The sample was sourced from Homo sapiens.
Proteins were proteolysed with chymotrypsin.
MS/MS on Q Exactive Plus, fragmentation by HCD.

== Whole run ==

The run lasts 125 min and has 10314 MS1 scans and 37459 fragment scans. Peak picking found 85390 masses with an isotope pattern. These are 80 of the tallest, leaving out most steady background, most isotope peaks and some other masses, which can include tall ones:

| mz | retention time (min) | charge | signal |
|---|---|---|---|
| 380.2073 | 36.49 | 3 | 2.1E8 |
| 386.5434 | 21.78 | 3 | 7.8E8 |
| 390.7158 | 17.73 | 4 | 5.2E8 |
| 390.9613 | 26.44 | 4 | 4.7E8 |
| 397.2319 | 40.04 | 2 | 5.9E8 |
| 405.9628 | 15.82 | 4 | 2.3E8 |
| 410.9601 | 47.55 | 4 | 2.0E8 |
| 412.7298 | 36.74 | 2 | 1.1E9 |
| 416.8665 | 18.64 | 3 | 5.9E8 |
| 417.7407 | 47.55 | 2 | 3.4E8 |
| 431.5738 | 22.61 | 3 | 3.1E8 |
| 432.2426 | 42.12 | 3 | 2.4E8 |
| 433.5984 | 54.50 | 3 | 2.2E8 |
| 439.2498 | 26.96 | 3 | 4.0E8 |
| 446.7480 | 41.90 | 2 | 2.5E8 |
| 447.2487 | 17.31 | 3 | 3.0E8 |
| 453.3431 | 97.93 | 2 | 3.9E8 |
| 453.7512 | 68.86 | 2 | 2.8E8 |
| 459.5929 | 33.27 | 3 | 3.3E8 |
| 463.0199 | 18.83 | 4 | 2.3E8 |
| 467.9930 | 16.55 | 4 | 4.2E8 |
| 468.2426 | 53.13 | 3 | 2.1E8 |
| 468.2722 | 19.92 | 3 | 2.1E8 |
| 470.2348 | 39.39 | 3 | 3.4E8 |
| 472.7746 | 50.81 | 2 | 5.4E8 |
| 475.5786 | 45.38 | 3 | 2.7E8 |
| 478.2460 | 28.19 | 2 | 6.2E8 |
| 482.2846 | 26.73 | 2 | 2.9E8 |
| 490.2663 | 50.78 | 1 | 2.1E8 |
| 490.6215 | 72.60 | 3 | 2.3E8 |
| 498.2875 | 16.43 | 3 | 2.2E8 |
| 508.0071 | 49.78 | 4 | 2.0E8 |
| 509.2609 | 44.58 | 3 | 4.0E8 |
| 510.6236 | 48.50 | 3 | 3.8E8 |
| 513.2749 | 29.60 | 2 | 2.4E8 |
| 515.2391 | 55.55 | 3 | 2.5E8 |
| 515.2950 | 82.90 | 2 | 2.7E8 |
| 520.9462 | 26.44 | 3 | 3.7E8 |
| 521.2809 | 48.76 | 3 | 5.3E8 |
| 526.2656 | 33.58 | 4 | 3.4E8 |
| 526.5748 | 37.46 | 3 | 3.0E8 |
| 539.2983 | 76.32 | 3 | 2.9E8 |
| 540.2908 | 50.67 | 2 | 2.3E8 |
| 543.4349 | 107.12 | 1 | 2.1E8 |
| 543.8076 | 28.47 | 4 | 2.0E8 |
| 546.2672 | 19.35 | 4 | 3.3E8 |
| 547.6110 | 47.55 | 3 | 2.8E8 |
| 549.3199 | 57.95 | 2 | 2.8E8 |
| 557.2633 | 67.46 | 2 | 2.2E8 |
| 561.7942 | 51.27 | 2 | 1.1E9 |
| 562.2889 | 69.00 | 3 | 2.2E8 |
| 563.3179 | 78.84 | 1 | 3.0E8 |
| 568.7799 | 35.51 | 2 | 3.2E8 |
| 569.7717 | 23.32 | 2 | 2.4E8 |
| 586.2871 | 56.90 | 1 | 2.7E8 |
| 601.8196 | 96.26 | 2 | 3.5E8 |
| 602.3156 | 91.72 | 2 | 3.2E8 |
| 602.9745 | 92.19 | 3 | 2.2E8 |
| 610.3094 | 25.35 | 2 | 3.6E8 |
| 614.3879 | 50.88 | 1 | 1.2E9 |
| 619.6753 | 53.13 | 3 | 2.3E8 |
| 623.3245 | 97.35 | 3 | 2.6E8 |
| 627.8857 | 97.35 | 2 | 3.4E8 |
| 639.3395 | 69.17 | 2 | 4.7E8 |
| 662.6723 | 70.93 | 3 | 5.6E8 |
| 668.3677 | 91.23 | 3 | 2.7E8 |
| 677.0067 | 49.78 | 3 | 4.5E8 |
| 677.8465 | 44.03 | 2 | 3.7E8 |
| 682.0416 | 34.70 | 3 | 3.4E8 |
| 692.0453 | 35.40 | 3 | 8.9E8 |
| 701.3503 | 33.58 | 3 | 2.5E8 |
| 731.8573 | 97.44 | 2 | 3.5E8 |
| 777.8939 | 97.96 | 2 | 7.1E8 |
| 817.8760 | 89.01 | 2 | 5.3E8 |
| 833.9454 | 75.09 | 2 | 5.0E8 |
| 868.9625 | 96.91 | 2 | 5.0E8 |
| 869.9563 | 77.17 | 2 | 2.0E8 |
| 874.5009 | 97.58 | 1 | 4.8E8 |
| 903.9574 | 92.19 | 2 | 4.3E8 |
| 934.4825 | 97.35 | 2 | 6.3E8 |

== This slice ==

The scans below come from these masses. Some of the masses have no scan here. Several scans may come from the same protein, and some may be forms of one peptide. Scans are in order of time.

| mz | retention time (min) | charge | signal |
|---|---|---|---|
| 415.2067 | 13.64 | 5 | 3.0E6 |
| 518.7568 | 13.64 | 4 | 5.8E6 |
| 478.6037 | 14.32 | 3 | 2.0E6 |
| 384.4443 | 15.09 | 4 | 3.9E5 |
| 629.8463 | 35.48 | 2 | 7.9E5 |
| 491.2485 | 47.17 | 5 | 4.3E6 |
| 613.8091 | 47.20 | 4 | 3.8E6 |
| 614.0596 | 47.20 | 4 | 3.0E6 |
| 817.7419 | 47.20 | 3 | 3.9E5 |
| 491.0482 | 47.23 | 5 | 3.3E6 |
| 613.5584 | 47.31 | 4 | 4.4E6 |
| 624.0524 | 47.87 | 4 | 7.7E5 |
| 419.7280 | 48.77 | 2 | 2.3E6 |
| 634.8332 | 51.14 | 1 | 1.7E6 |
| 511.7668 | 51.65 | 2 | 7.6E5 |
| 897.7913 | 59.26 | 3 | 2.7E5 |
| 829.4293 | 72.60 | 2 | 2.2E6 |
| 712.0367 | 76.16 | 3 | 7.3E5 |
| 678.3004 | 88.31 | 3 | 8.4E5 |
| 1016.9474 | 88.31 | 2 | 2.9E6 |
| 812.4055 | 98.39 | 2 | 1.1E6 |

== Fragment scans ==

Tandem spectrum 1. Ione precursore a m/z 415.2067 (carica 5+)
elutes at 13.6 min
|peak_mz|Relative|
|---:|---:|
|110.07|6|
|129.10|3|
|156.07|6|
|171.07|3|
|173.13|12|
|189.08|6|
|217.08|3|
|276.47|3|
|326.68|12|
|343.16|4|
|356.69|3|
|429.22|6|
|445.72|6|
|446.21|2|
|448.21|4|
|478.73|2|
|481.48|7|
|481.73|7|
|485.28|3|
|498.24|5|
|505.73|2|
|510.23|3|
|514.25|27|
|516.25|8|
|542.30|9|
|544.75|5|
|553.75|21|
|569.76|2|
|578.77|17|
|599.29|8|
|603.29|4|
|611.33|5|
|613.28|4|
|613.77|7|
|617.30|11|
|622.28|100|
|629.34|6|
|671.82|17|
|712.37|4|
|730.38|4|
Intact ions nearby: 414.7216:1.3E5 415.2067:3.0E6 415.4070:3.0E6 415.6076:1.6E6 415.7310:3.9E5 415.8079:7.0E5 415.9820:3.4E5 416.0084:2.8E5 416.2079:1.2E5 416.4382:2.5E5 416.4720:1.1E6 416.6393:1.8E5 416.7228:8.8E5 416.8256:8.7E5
Best candidate: LARGSGSTVSEAEC[+57.0215]RRAQH (secure)
Fragment matches: 110.07 = immonium H; 156.07 = y1; 217.08 = internal-SE; 276.47 = y6³⁺; 343.16 = y8³⁺; 356.69 = b8-H2O²⁺; 448.21 = y11³⁺; 478.73 = y7²⁺; 505.73 = y8-NH3²⁺; 514.25 = y8²⁺; 542.30 = b6; 569.76 = y9-H2O²⁺; 578.77 = y9²⁺; 611.33 = b7-H2O; 613.28 = y10-H2O²⁺; 613.77 = y10-NH3²⁺; 622.28 = y10²⁺; 629.34 = b7; 671.82 = y11²⁺; 712.37 = b8-H2O; 730.38 = b8

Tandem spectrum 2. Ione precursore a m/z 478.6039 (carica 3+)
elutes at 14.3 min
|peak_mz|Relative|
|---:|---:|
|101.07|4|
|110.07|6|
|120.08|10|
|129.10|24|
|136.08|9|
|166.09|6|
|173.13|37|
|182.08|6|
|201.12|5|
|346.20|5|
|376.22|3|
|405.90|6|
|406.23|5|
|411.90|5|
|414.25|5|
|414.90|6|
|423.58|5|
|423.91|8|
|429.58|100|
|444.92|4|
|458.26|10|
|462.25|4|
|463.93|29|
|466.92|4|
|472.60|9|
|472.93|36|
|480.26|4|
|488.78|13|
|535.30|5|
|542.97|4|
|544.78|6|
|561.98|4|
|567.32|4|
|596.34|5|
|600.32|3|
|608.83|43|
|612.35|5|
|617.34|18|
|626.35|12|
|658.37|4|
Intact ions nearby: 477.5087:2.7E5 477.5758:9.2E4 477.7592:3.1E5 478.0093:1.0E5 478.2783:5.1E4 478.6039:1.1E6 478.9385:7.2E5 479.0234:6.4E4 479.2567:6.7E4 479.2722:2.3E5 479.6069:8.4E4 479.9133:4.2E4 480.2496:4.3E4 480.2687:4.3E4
Best candidate: TVKERERARAAF (probable)
Fragment matches: 120.08 = immonium F; 166.09 = y1; 173.13 = a2; 201.12 = b2; 346.20 = y6²⁺; 411.90 = y10³⁺; 414.25 = internal-KER; 444.92 = y11³⁺; 458.26 = b4; 472.60 = p-H2O³⁺; 472.93 = p-NH3³⁺; 480.26 = y8-NH3²⁺; 488.78 = y8²⁺; 535.30 = y5; 544.78 = y9-NH3²⁺; 608.83 = y10-NH3²⁺; 617.34 = y10²⁺; 626.35 = b11-NH3²⁺; 658.37 = y11-NH3²⁺

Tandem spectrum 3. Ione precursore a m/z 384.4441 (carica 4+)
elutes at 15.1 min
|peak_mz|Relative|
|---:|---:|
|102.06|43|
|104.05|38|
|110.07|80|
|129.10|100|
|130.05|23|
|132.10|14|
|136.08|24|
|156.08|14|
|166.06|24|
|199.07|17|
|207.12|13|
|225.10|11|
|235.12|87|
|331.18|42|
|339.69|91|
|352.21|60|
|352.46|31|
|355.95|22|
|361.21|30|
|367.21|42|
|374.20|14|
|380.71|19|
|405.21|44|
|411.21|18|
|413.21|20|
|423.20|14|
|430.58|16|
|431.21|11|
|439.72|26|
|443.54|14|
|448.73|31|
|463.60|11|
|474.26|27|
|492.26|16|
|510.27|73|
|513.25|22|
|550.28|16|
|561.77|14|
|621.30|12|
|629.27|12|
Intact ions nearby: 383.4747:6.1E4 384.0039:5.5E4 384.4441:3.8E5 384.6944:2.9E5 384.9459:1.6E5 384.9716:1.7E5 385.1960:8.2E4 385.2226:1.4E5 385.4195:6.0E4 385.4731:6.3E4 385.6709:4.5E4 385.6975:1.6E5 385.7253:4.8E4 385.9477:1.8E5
Best candidate: KHRAGQMSEPHSGL (probable)
Fragment matches: 102.06 = immonium E; 104.05 = immonium M; 110.07 = immonium H; 132.10 = y1; 207.12 = internal-PH-CO; 225.10 = internal-HS; 235.12 = internal-PH; 331.18 = b6-NH3²⁺; 339.69 = b6²⁺; 405.21 = b7²⁺; 413.21 = y4; 439.72 = b8-H2O²⁺; 448.73 = b8²⁺; 492.26 = y5-H2O; 510.27 = y5; 513.25 = b9²⁺; 561.77 = b10²⁺; 621.30 = y6-H2O

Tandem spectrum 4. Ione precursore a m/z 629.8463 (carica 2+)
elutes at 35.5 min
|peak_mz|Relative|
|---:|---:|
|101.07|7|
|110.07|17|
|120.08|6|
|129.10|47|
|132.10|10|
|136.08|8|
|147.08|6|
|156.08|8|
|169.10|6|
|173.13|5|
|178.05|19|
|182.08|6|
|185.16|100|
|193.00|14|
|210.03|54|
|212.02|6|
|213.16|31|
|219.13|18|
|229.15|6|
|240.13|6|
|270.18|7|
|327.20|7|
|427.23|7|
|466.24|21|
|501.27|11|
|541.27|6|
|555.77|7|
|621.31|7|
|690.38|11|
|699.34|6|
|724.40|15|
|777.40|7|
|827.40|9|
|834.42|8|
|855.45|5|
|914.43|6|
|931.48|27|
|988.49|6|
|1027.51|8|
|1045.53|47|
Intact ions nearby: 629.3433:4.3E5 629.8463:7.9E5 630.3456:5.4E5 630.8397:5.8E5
Best candidate: VIGGPGSGKGTQSL at M+1 (secure)
Fragment matches: 101.07 = immonium Q; 132.10 = y1; 185.16 = a2; 213.16 = b2; 219.13 = y2; 270.18 = b3; 327.20 = b4; 427.23 = internal-PGSGK; 466.24 = y10²⁺; 690.38 = y7; 777.40 = y8; 834.42 = y9; 931.48 = y10; 1027.51 = y12-H2O; 1045.53 = y12

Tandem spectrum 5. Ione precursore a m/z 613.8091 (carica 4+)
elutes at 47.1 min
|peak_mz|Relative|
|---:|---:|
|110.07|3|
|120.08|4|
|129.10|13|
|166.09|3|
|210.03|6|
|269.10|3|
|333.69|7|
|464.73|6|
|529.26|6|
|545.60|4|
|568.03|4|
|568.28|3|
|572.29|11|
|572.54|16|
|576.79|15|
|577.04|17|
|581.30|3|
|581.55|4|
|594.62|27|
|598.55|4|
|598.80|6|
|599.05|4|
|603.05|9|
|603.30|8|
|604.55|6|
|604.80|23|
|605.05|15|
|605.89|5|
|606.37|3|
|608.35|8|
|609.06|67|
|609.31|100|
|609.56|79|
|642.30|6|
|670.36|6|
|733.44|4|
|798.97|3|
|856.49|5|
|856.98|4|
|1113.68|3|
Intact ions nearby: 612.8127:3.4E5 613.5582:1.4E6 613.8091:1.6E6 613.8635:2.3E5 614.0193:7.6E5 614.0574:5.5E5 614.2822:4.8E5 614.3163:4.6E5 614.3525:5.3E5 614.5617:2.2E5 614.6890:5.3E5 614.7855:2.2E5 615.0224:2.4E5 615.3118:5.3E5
Best candidate: ERLRDGRGVEPEEFDRTSRF at M+1 (probable)
Fragment matches: 120.08 = immonium F; 166.09 = y1; 333.69 = y5²⁺; 464.73 = y7²⁺; 529.26 = y8²⁺; 581.30 = y19⁴⁺; 581.55 = y19⁴⁺ M+1; 594.62 = y15³⁺; 609.06 = p-H2O⁴⁺; 609.31 = p-NH3⁴⁺; 609.56 = p-NH3⁴⁺ M+1; 642.30 = y10²⁺; 670.36 = b5

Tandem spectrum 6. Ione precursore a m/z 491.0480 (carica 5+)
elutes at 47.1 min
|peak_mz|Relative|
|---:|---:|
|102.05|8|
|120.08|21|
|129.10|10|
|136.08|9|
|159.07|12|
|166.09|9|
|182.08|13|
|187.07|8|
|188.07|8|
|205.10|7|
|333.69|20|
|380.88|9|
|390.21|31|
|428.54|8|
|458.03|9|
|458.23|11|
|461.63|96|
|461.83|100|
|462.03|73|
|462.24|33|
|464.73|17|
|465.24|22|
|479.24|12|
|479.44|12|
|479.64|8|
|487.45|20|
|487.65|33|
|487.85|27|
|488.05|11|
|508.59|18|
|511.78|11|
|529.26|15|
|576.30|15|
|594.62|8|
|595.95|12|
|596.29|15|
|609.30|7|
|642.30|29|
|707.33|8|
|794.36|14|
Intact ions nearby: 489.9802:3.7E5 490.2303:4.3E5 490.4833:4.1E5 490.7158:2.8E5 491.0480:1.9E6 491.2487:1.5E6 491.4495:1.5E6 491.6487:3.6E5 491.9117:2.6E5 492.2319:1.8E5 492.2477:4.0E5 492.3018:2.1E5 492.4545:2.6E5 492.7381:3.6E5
Best candidate: ERLRDGRGVEPEEFDRTSRF (probable)
Fragment matches: 102.05 = a1; 120.08 = immonium F; 166.09 = y1; 333.69 = y5²⁺; 390.21 = b10³⁺; 428.54 = y10³⁺; 464.73 = y7²⁺; 465.24 = y19⁵⁺; 487.45 = p-H2O⁵⁺; 487.65 = p-NH3⁵⁺; 487.85 = p-NH3⁵⁺ M+1; 488.05 = p-NH3⁵⁺ M+2; 508.59 = b13³⁺; 511.78 = b9-NH3²⁺; 529.26 = y8²⁺; 576.30 = b10-NH3²⁺; 594.62 = y15³⁺; 595.95 = b15³⁺; 596.29 = b15³⁺ M+1; 642.30 = y10²⁺

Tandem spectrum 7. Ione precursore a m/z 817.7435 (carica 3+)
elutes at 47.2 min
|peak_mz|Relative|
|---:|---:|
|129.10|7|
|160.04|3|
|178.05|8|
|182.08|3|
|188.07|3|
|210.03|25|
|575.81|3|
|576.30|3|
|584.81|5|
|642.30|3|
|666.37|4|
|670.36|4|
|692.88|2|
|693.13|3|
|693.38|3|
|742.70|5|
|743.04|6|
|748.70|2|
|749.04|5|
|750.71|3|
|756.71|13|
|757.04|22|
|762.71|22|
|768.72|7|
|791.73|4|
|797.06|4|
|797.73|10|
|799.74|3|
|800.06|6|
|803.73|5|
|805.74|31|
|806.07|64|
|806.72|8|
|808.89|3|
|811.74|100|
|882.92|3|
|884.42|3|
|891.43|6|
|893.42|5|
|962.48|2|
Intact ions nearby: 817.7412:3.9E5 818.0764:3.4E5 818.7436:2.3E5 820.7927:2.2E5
Best candidate: ERLRDGRGVEPEEFDRTSRF (uncertain)
Fragment matches: 575.81 = b10-H2O²⁺; 576.30 = b10-NH3²⁺; 584.81 = b10²⁺; 642.30 = y10²⁺; 666.37 = y5; 670.36 = b5; 811.74 = p-H2O³⁺; 882.92 = y15-NH3²⁺; 884.42 = b15-H2O²⁺; 891.43 = y15²⁺; 893.42 = b15²⁺; 962.48 = b16-H2O²⁺

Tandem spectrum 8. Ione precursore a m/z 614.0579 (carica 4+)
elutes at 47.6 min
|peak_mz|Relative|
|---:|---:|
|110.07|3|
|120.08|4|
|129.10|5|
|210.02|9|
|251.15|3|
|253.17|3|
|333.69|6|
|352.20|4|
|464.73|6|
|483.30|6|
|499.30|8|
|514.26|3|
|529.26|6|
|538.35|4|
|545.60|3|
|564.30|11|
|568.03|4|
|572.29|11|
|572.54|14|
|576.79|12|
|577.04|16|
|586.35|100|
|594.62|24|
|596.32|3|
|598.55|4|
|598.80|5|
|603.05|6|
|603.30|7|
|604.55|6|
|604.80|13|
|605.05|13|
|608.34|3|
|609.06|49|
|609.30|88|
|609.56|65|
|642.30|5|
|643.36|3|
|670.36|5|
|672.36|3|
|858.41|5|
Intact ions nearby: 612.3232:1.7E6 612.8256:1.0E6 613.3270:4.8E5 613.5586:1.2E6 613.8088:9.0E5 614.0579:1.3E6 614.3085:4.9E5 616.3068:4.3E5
Best candidate: ERLRDGRGVEPEEFDRTSRF at M+2 (probable)
Fragment matches: 120.08 = immonium F; 333.69 = y5²⁺; 464.73 = y7²⁺; 529.26 = y8²⁺; 594.62 = y15³⁺; 609.06 = p-H2O⁴⁺; 609.30 = p-NH3⁴⁺; 609.56 = p-NH3⁴⁺ M+1; 642.30 = y10²⁺; 670.36 = b5

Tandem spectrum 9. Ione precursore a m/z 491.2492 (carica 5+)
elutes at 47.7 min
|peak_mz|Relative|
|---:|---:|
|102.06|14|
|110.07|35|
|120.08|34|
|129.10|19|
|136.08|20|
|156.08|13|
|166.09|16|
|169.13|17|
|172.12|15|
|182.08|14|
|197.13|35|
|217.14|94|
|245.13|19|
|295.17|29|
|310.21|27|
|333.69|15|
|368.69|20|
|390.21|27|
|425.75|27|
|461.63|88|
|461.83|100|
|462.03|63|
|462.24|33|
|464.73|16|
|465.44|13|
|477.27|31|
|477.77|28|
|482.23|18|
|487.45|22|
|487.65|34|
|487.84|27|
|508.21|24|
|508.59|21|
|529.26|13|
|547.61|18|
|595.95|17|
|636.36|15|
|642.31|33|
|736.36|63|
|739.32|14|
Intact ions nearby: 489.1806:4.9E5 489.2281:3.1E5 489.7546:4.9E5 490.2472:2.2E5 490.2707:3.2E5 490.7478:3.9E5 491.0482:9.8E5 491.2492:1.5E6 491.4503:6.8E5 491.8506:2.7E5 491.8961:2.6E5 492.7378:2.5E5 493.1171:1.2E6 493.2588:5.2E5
Best candidate: ERLRDGRGVEPEEFDRTSRF at M+1 (probable)
Fragment matches: 102.06 = a1; 120.08 = immonium F; 166.09 = y1; 295.17 = b7³⁺; 333.69 = y5²⁺; 390.21 = b10³⁺; 464.73 = y7²⁺; 487.45 = p-H2O⁵⁺; 487.65 = p-NH3⁵⁺; 487.84 = p-NH3⁵⁺ M+1; 508.59 = b13³⁺; 529.26 = y8²⁺; 595.95 = b15³⁺; 642.31 = y10²⁺

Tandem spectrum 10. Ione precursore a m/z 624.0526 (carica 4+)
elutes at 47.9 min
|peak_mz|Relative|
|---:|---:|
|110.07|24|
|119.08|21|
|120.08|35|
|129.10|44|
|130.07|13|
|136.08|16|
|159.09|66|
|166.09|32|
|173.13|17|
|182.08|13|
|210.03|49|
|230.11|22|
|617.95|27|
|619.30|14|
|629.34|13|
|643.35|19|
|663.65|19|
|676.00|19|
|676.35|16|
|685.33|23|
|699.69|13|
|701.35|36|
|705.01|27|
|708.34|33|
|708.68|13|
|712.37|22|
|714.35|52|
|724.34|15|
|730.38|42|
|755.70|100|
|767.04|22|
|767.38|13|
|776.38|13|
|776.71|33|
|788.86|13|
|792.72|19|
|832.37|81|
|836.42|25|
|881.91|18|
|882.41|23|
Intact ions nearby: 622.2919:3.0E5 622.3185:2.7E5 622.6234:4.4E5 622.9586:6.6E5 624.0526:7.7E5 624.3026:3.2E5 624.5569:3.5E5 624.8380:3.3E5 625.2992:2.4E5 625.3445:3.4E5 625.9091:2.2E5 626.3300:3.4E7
Best candidate: LARGSGSTVSEAEC[+57.0215]RRAQHSWF at M+1 (probable)
Fragment matches: 110.07 = immonium H; 120.08 = immonium F; 159.09 = immonium W; 166.09 = y1; 619.30 = p-H2O⁴⁺; 629.34 = b7; 685.33 = b19³⁺; 712.37 = b8-H2O; 714.35 = b20³⁺; 724.34 = y11²⁺; 730.38 = b8; 776.38 = b21³⁺; 776.71 = b21³⁺ M+1; 788.86 = y12²⁺; 832.37 = y13²⁺; 881.91 = y14²⁺; 882.41 = y14²⁺ M+1

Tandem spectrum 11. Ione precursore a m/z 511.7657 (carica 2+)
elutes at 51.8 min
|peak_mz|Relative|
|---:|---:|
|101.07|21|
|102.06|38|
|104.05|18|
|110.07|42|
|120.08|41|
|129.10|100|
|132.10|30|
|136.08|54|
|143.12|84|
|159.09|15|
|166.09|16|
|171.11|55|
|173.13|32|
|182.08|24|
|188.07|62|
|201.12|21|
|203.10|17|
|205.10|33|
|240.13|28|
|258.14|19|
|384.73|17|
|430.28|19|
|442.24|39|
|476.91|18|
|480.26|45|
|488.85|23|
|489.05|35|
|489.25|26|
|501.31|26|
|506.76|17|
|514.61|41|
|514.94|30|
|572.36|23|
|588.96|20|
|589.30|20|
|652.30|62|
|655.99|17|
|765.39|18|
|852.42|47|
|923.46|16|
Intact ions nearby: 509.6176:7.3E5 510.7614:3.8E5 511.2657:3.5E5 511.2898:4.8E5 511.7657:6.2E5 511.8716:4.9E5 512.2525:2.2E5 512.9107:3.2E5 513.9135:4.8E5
Best candidate: VASLGDTRGF (secure)
Fragment matches: 120.08 = immonium F; 143.12 = a2; 166.09 = y1; 171.11 = b2; 205.10 = y2-H2O; 240.13 = b3-H2O; 258.14 = b3; 480.26 = y4; 652.30 = y6; 765.39 = y7; 852.42 = y8; 923.46 = y9

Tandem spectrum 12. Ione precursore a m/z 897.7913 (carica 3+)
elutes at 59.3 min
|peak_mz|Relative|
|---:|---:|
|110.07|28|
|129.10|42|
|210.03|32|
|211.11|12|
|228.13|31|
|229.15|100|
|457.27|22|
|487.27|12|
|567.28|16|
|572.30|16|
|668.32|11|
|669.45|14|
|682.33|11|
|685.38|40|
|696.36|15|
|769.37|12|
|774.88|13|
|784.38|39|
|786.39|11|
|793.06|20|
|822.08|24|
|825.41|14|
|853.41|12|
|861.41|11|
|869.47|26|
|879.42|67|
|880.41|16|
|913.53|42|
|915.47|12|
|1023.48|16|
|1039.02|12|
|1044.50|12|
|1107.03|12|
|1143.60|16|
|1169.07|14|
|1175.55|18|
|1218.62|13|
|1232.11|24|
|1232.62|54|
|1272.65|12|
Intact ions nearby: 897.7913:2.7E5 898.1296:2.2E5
Best candidate: VQKMETKTESSGIETEPTVHHLPL (probable)
Fragment matches: 110.07 = immonium H; 211.11 = b2-NH3; 228.13 = b2; 229.15 = y2; 457.27 = y8²⁺; 487.27 = b4; 572.30 = y10²⁺; 685.38 = internal-PTVHHL; 774.88 = b14²⁺; 822.08 = y22³⁺; 825.41 = b15²⁺; 913.53 = y8; 1107.03 = b20²⁺; 1143.60 = y10; 1175.55 = b21²⁺; 1232.11 = b22²⁺; 1232.62 = y22²⁺; 1272.65 = y11

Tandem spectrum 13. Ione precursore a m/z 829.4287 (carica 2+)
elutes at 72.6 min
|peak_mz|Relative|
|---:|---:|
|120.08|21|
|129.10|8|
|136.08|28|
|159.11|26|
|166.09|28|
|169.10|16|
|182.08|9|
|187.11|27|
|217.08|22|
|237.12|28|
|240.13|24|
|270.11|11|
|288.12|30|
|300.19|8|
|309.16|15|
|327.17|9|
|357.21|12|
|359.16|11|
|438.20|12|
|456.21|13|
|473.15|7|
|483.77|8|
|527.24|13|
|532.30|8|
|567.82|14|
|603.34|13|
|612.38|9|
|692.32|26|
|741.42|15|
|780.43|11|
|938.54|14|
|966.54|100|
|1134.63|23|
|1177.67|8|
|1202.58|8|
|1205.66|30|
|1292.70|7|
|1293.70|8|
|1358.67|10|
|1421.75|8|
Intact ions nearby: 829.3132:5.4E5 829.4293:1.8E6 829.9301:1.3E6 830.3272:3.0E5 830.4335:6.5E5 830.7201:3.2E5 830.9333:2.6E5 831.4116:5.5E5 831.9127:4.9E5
Best candidate: SVIGVREPQPAASEAF (secure)
Fragment matches: 120.08 = immonium F; 159.11 = a2; 166.09 = y1; 169.10 = b2-H2O; 187.11 = b2; 217.08 = internal-SE; 237.12 = y2; 240.13 = internal-PAA; 270.11 = internal-ASE-H2O; 288.12 = internal-ASE; 300.19 = b3; 327.17 = internal-PAAS; 357.21 = b4; 359.16 = internal-AASE; 456.21 = internal-PAASE; 483.77 = b9²⁺; 527.24 = internal-PAASEA; 532.30 = b10²⁺; 567.82 = b11²⁺; 603.34 = b12²⁺; 612.38 = b6; 692.32 = y7; 741.42 = b7; 938.54 = a9; 966.54 = b9; 1134.63 = b11; 1177.67 = a12; 1202.58 = y11; 1205.66 = b12; 1292.70 = b13; 1293.70 = b13 M+1; 1358.67 = y13; 1421.75 = b14

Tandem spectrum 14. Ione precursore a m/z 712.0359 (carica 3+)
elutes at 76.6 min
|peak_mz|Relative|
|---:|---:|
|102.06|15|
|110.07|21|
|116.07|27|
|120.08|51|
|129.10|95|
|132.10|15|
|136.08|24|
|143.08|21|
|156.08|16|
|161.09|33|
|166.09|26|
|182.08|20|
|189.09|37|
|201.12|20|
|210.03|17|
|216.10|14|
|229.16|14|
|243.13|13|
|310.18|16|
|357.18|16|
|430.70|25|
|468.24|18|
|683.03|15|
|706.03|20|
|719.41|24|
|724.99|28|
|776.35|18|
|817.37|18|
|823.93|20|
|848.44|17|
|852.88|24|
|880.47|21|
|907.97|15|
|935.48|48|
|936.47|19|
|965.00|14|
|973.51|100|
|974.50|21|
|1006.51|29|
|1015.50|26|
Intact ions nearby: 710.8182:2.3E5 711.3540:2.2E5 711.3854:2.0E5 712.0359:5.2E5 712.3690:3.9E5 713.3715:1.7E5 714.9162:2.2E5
Best candidate: STGELLREELASESERSKL (secure)
Fragment matches: 102.06 = immonium E; 132.10 = y1; 161.09 = a2; 189.09 = b2; 243.13 = internal-EL; 468.24 = y8²⁺; 683.03 = y18³⁺; 706.03 = p-H2O³⁺; 719.41 = y6; 823.93 = y14²⁺; 848.44 = y7; 880.47 = y15²⁺; 935.48 = y8; 965.00 = y17-NH3²⁺; 973.51 = y17²⁺; 1006.51 = y9; 1015.50 = b9

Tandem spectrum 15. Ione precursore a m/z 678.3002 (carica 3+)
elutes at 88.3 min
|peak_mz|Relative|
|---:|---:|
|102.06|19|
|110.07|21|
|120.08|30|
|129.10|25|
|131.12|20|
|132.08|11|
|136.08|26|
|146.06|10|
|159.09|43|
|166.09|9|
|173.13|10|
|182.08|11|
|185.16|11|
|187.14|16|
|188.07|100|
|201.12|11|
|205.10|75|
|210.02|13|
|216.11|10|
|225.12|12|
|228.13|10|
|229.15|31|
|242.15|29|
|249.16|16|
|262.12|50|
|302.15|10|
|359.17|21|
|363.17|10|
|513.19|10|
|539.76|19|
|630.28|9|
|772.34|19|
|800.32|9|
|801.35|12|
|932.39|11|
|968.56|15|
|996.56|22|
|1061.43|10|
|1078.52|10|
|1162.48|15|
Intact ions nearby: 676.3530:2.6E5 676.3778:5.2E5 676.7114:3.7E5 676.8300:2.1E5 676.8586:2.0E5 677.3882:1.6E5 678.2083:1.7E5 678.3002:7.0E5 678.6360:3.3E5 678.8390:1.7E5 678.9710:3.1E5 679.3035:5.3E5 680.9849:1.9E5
Best candidate: IQGDSAAEVTEMAHTETGW (secure)
Fragment matches: 102.06 = immonium E; 110.07 = immonium H; 159.09 = immonium W; 205.10 = y1; 225.12 = b2-NH3; 242.15 = b2; 262.12 = y2; 363.17 = y3; 772.34 = b8; 801.35 = y7; 932.39 = y8; 1061.43 = y9; 1162.48 = y10

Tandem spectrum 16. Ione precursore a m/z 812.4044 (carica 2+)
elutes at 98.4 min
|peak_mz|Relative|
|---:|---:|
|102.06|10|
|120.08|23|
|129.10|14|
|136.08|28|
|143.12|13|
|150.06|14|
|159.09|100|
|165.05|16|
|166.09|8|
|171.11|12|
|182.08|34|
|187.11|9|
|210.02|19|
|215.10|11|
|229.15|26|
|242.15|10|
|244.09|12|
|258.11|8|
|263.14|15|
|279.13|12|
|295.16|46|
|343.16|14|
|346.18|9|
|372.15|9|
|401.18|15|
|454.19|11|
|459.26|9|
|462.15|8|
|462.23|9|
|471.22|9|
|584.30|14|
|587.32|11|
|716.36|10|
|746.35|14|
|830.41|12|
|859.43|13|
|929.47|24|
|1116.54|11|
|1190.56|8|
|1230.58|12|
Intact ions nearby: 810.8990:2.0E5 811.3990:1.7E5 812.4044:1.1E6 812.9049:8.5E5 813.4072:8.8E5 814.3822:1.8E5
Best candidate: VDWPTFLQENVLY (secure)
Fragment matches: 102.06 = immonium E; 120.08 = immonium F; 136.08 = immonium Y; 159.09 = immonium W; 182.08 = y1; 187.11 = a2; 215.10 = b2; 242.15 = internal-LQ; 244.09 = internal-EN; 258.11 = internal-QE; 295.16 = y2; 343.16 = internal-ENV; 346.18 = internal-PTF; 372.15 = internal-QEN; 401.18 = b3; 459.26 = internal-PTFL; 471.22 = internal-QENV; 587.32 = internal-PTFLQ; 716.36 = internal-PTFLQE; 746.35 = b6; 859.43 = b7; 1116.54 = b9; 1230.58 = b10

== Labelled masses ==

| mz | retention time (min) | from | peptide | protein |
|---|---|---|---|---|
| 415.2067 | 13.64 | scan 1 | LARGSGSTVSEAEC[+57.0215]RRAQH | PHF24 |
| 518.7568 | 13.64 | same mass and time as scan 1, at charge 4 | LARGSGSTVSEAEC[+57.0215]RRAQH | PHF24 |
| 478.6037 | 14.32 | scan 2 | TVKERERARAAF | PHF24 |
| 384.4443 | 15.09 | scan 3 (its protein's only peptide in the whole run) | KHRAGQMSEPHSGL | ADGRB3 (rests on one peptide) |
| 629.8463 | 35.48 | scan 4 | VIGGPGSGKGTQSL at M+1 | AK5 |
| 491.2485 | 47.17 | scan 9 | ERLRDGRGVEPEEFDRTSRF at M+1 | PHF24 |
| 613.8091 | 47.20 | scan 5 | ERLRDGRGVEPEEFDRTSRF at M+1 | PHF24 |
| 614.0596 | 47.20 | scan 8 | ERLRDGRGVEPEEFDRTSRF at M+2 | PHF24 |
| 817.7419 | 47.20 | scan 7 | ERLRDGRGVEPEEFDRTSRF (uncertain) | PHF24, if the peptide is right |
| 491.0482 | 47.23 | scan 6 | ERLRDGRGVEPEEFDRTSRF | PHF24 |
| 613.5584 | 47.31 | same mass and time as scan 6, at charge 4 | ERLRDGRGVEPEEFDRTSRF | PHF24 |
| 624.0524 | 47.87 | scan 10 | LARGSGSTVSEAEC[+57.0215]RRAQHSWF at M+1 | PHF24 |
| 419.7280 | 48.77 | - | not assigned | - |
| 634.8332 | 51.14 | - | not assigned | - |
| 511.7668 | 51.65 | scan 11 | VASLGDTRGF | AK5 |
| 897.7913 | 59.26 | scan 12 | VQKMETKTESSGIETEPTVHHLPL | EPB41L3 |
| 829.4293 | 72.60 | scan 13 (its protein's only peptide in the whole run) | SVIGVREPQPAASEAF | PICK1 (rests on one peptide) |
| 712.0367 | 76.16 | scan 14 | STGELLREELASESERSKL | AK5 |
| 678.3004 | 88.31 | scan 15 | IQGDSAAEVTEMAHTETGW | PHF24 |
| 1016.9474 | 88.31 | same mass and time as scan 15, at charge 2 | IQGDSAAEVTEMAHTETGW | PHF24 |
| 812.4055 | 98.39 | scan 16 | VDWPTFLQENVLY | PHF24 |

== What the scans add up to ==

- Scans 1, 2, 5, 6, 8, 9, 10, 15 and 16: 6 peptides of PHD finger protein 24 (PHF24, Q9UPV7). These scans cover residues 80-99, 165-183, 291-324 and 371-383 of its 400 residues. Scan 7 may belong here too.
- Scans 4, 11 and 14: 3 peptides of Adenylate kinase isoenzyme 5 (AK5, Q9Y6K8). These scans cover residues 137-150, 406-424 and 449-458 of its 562 residues.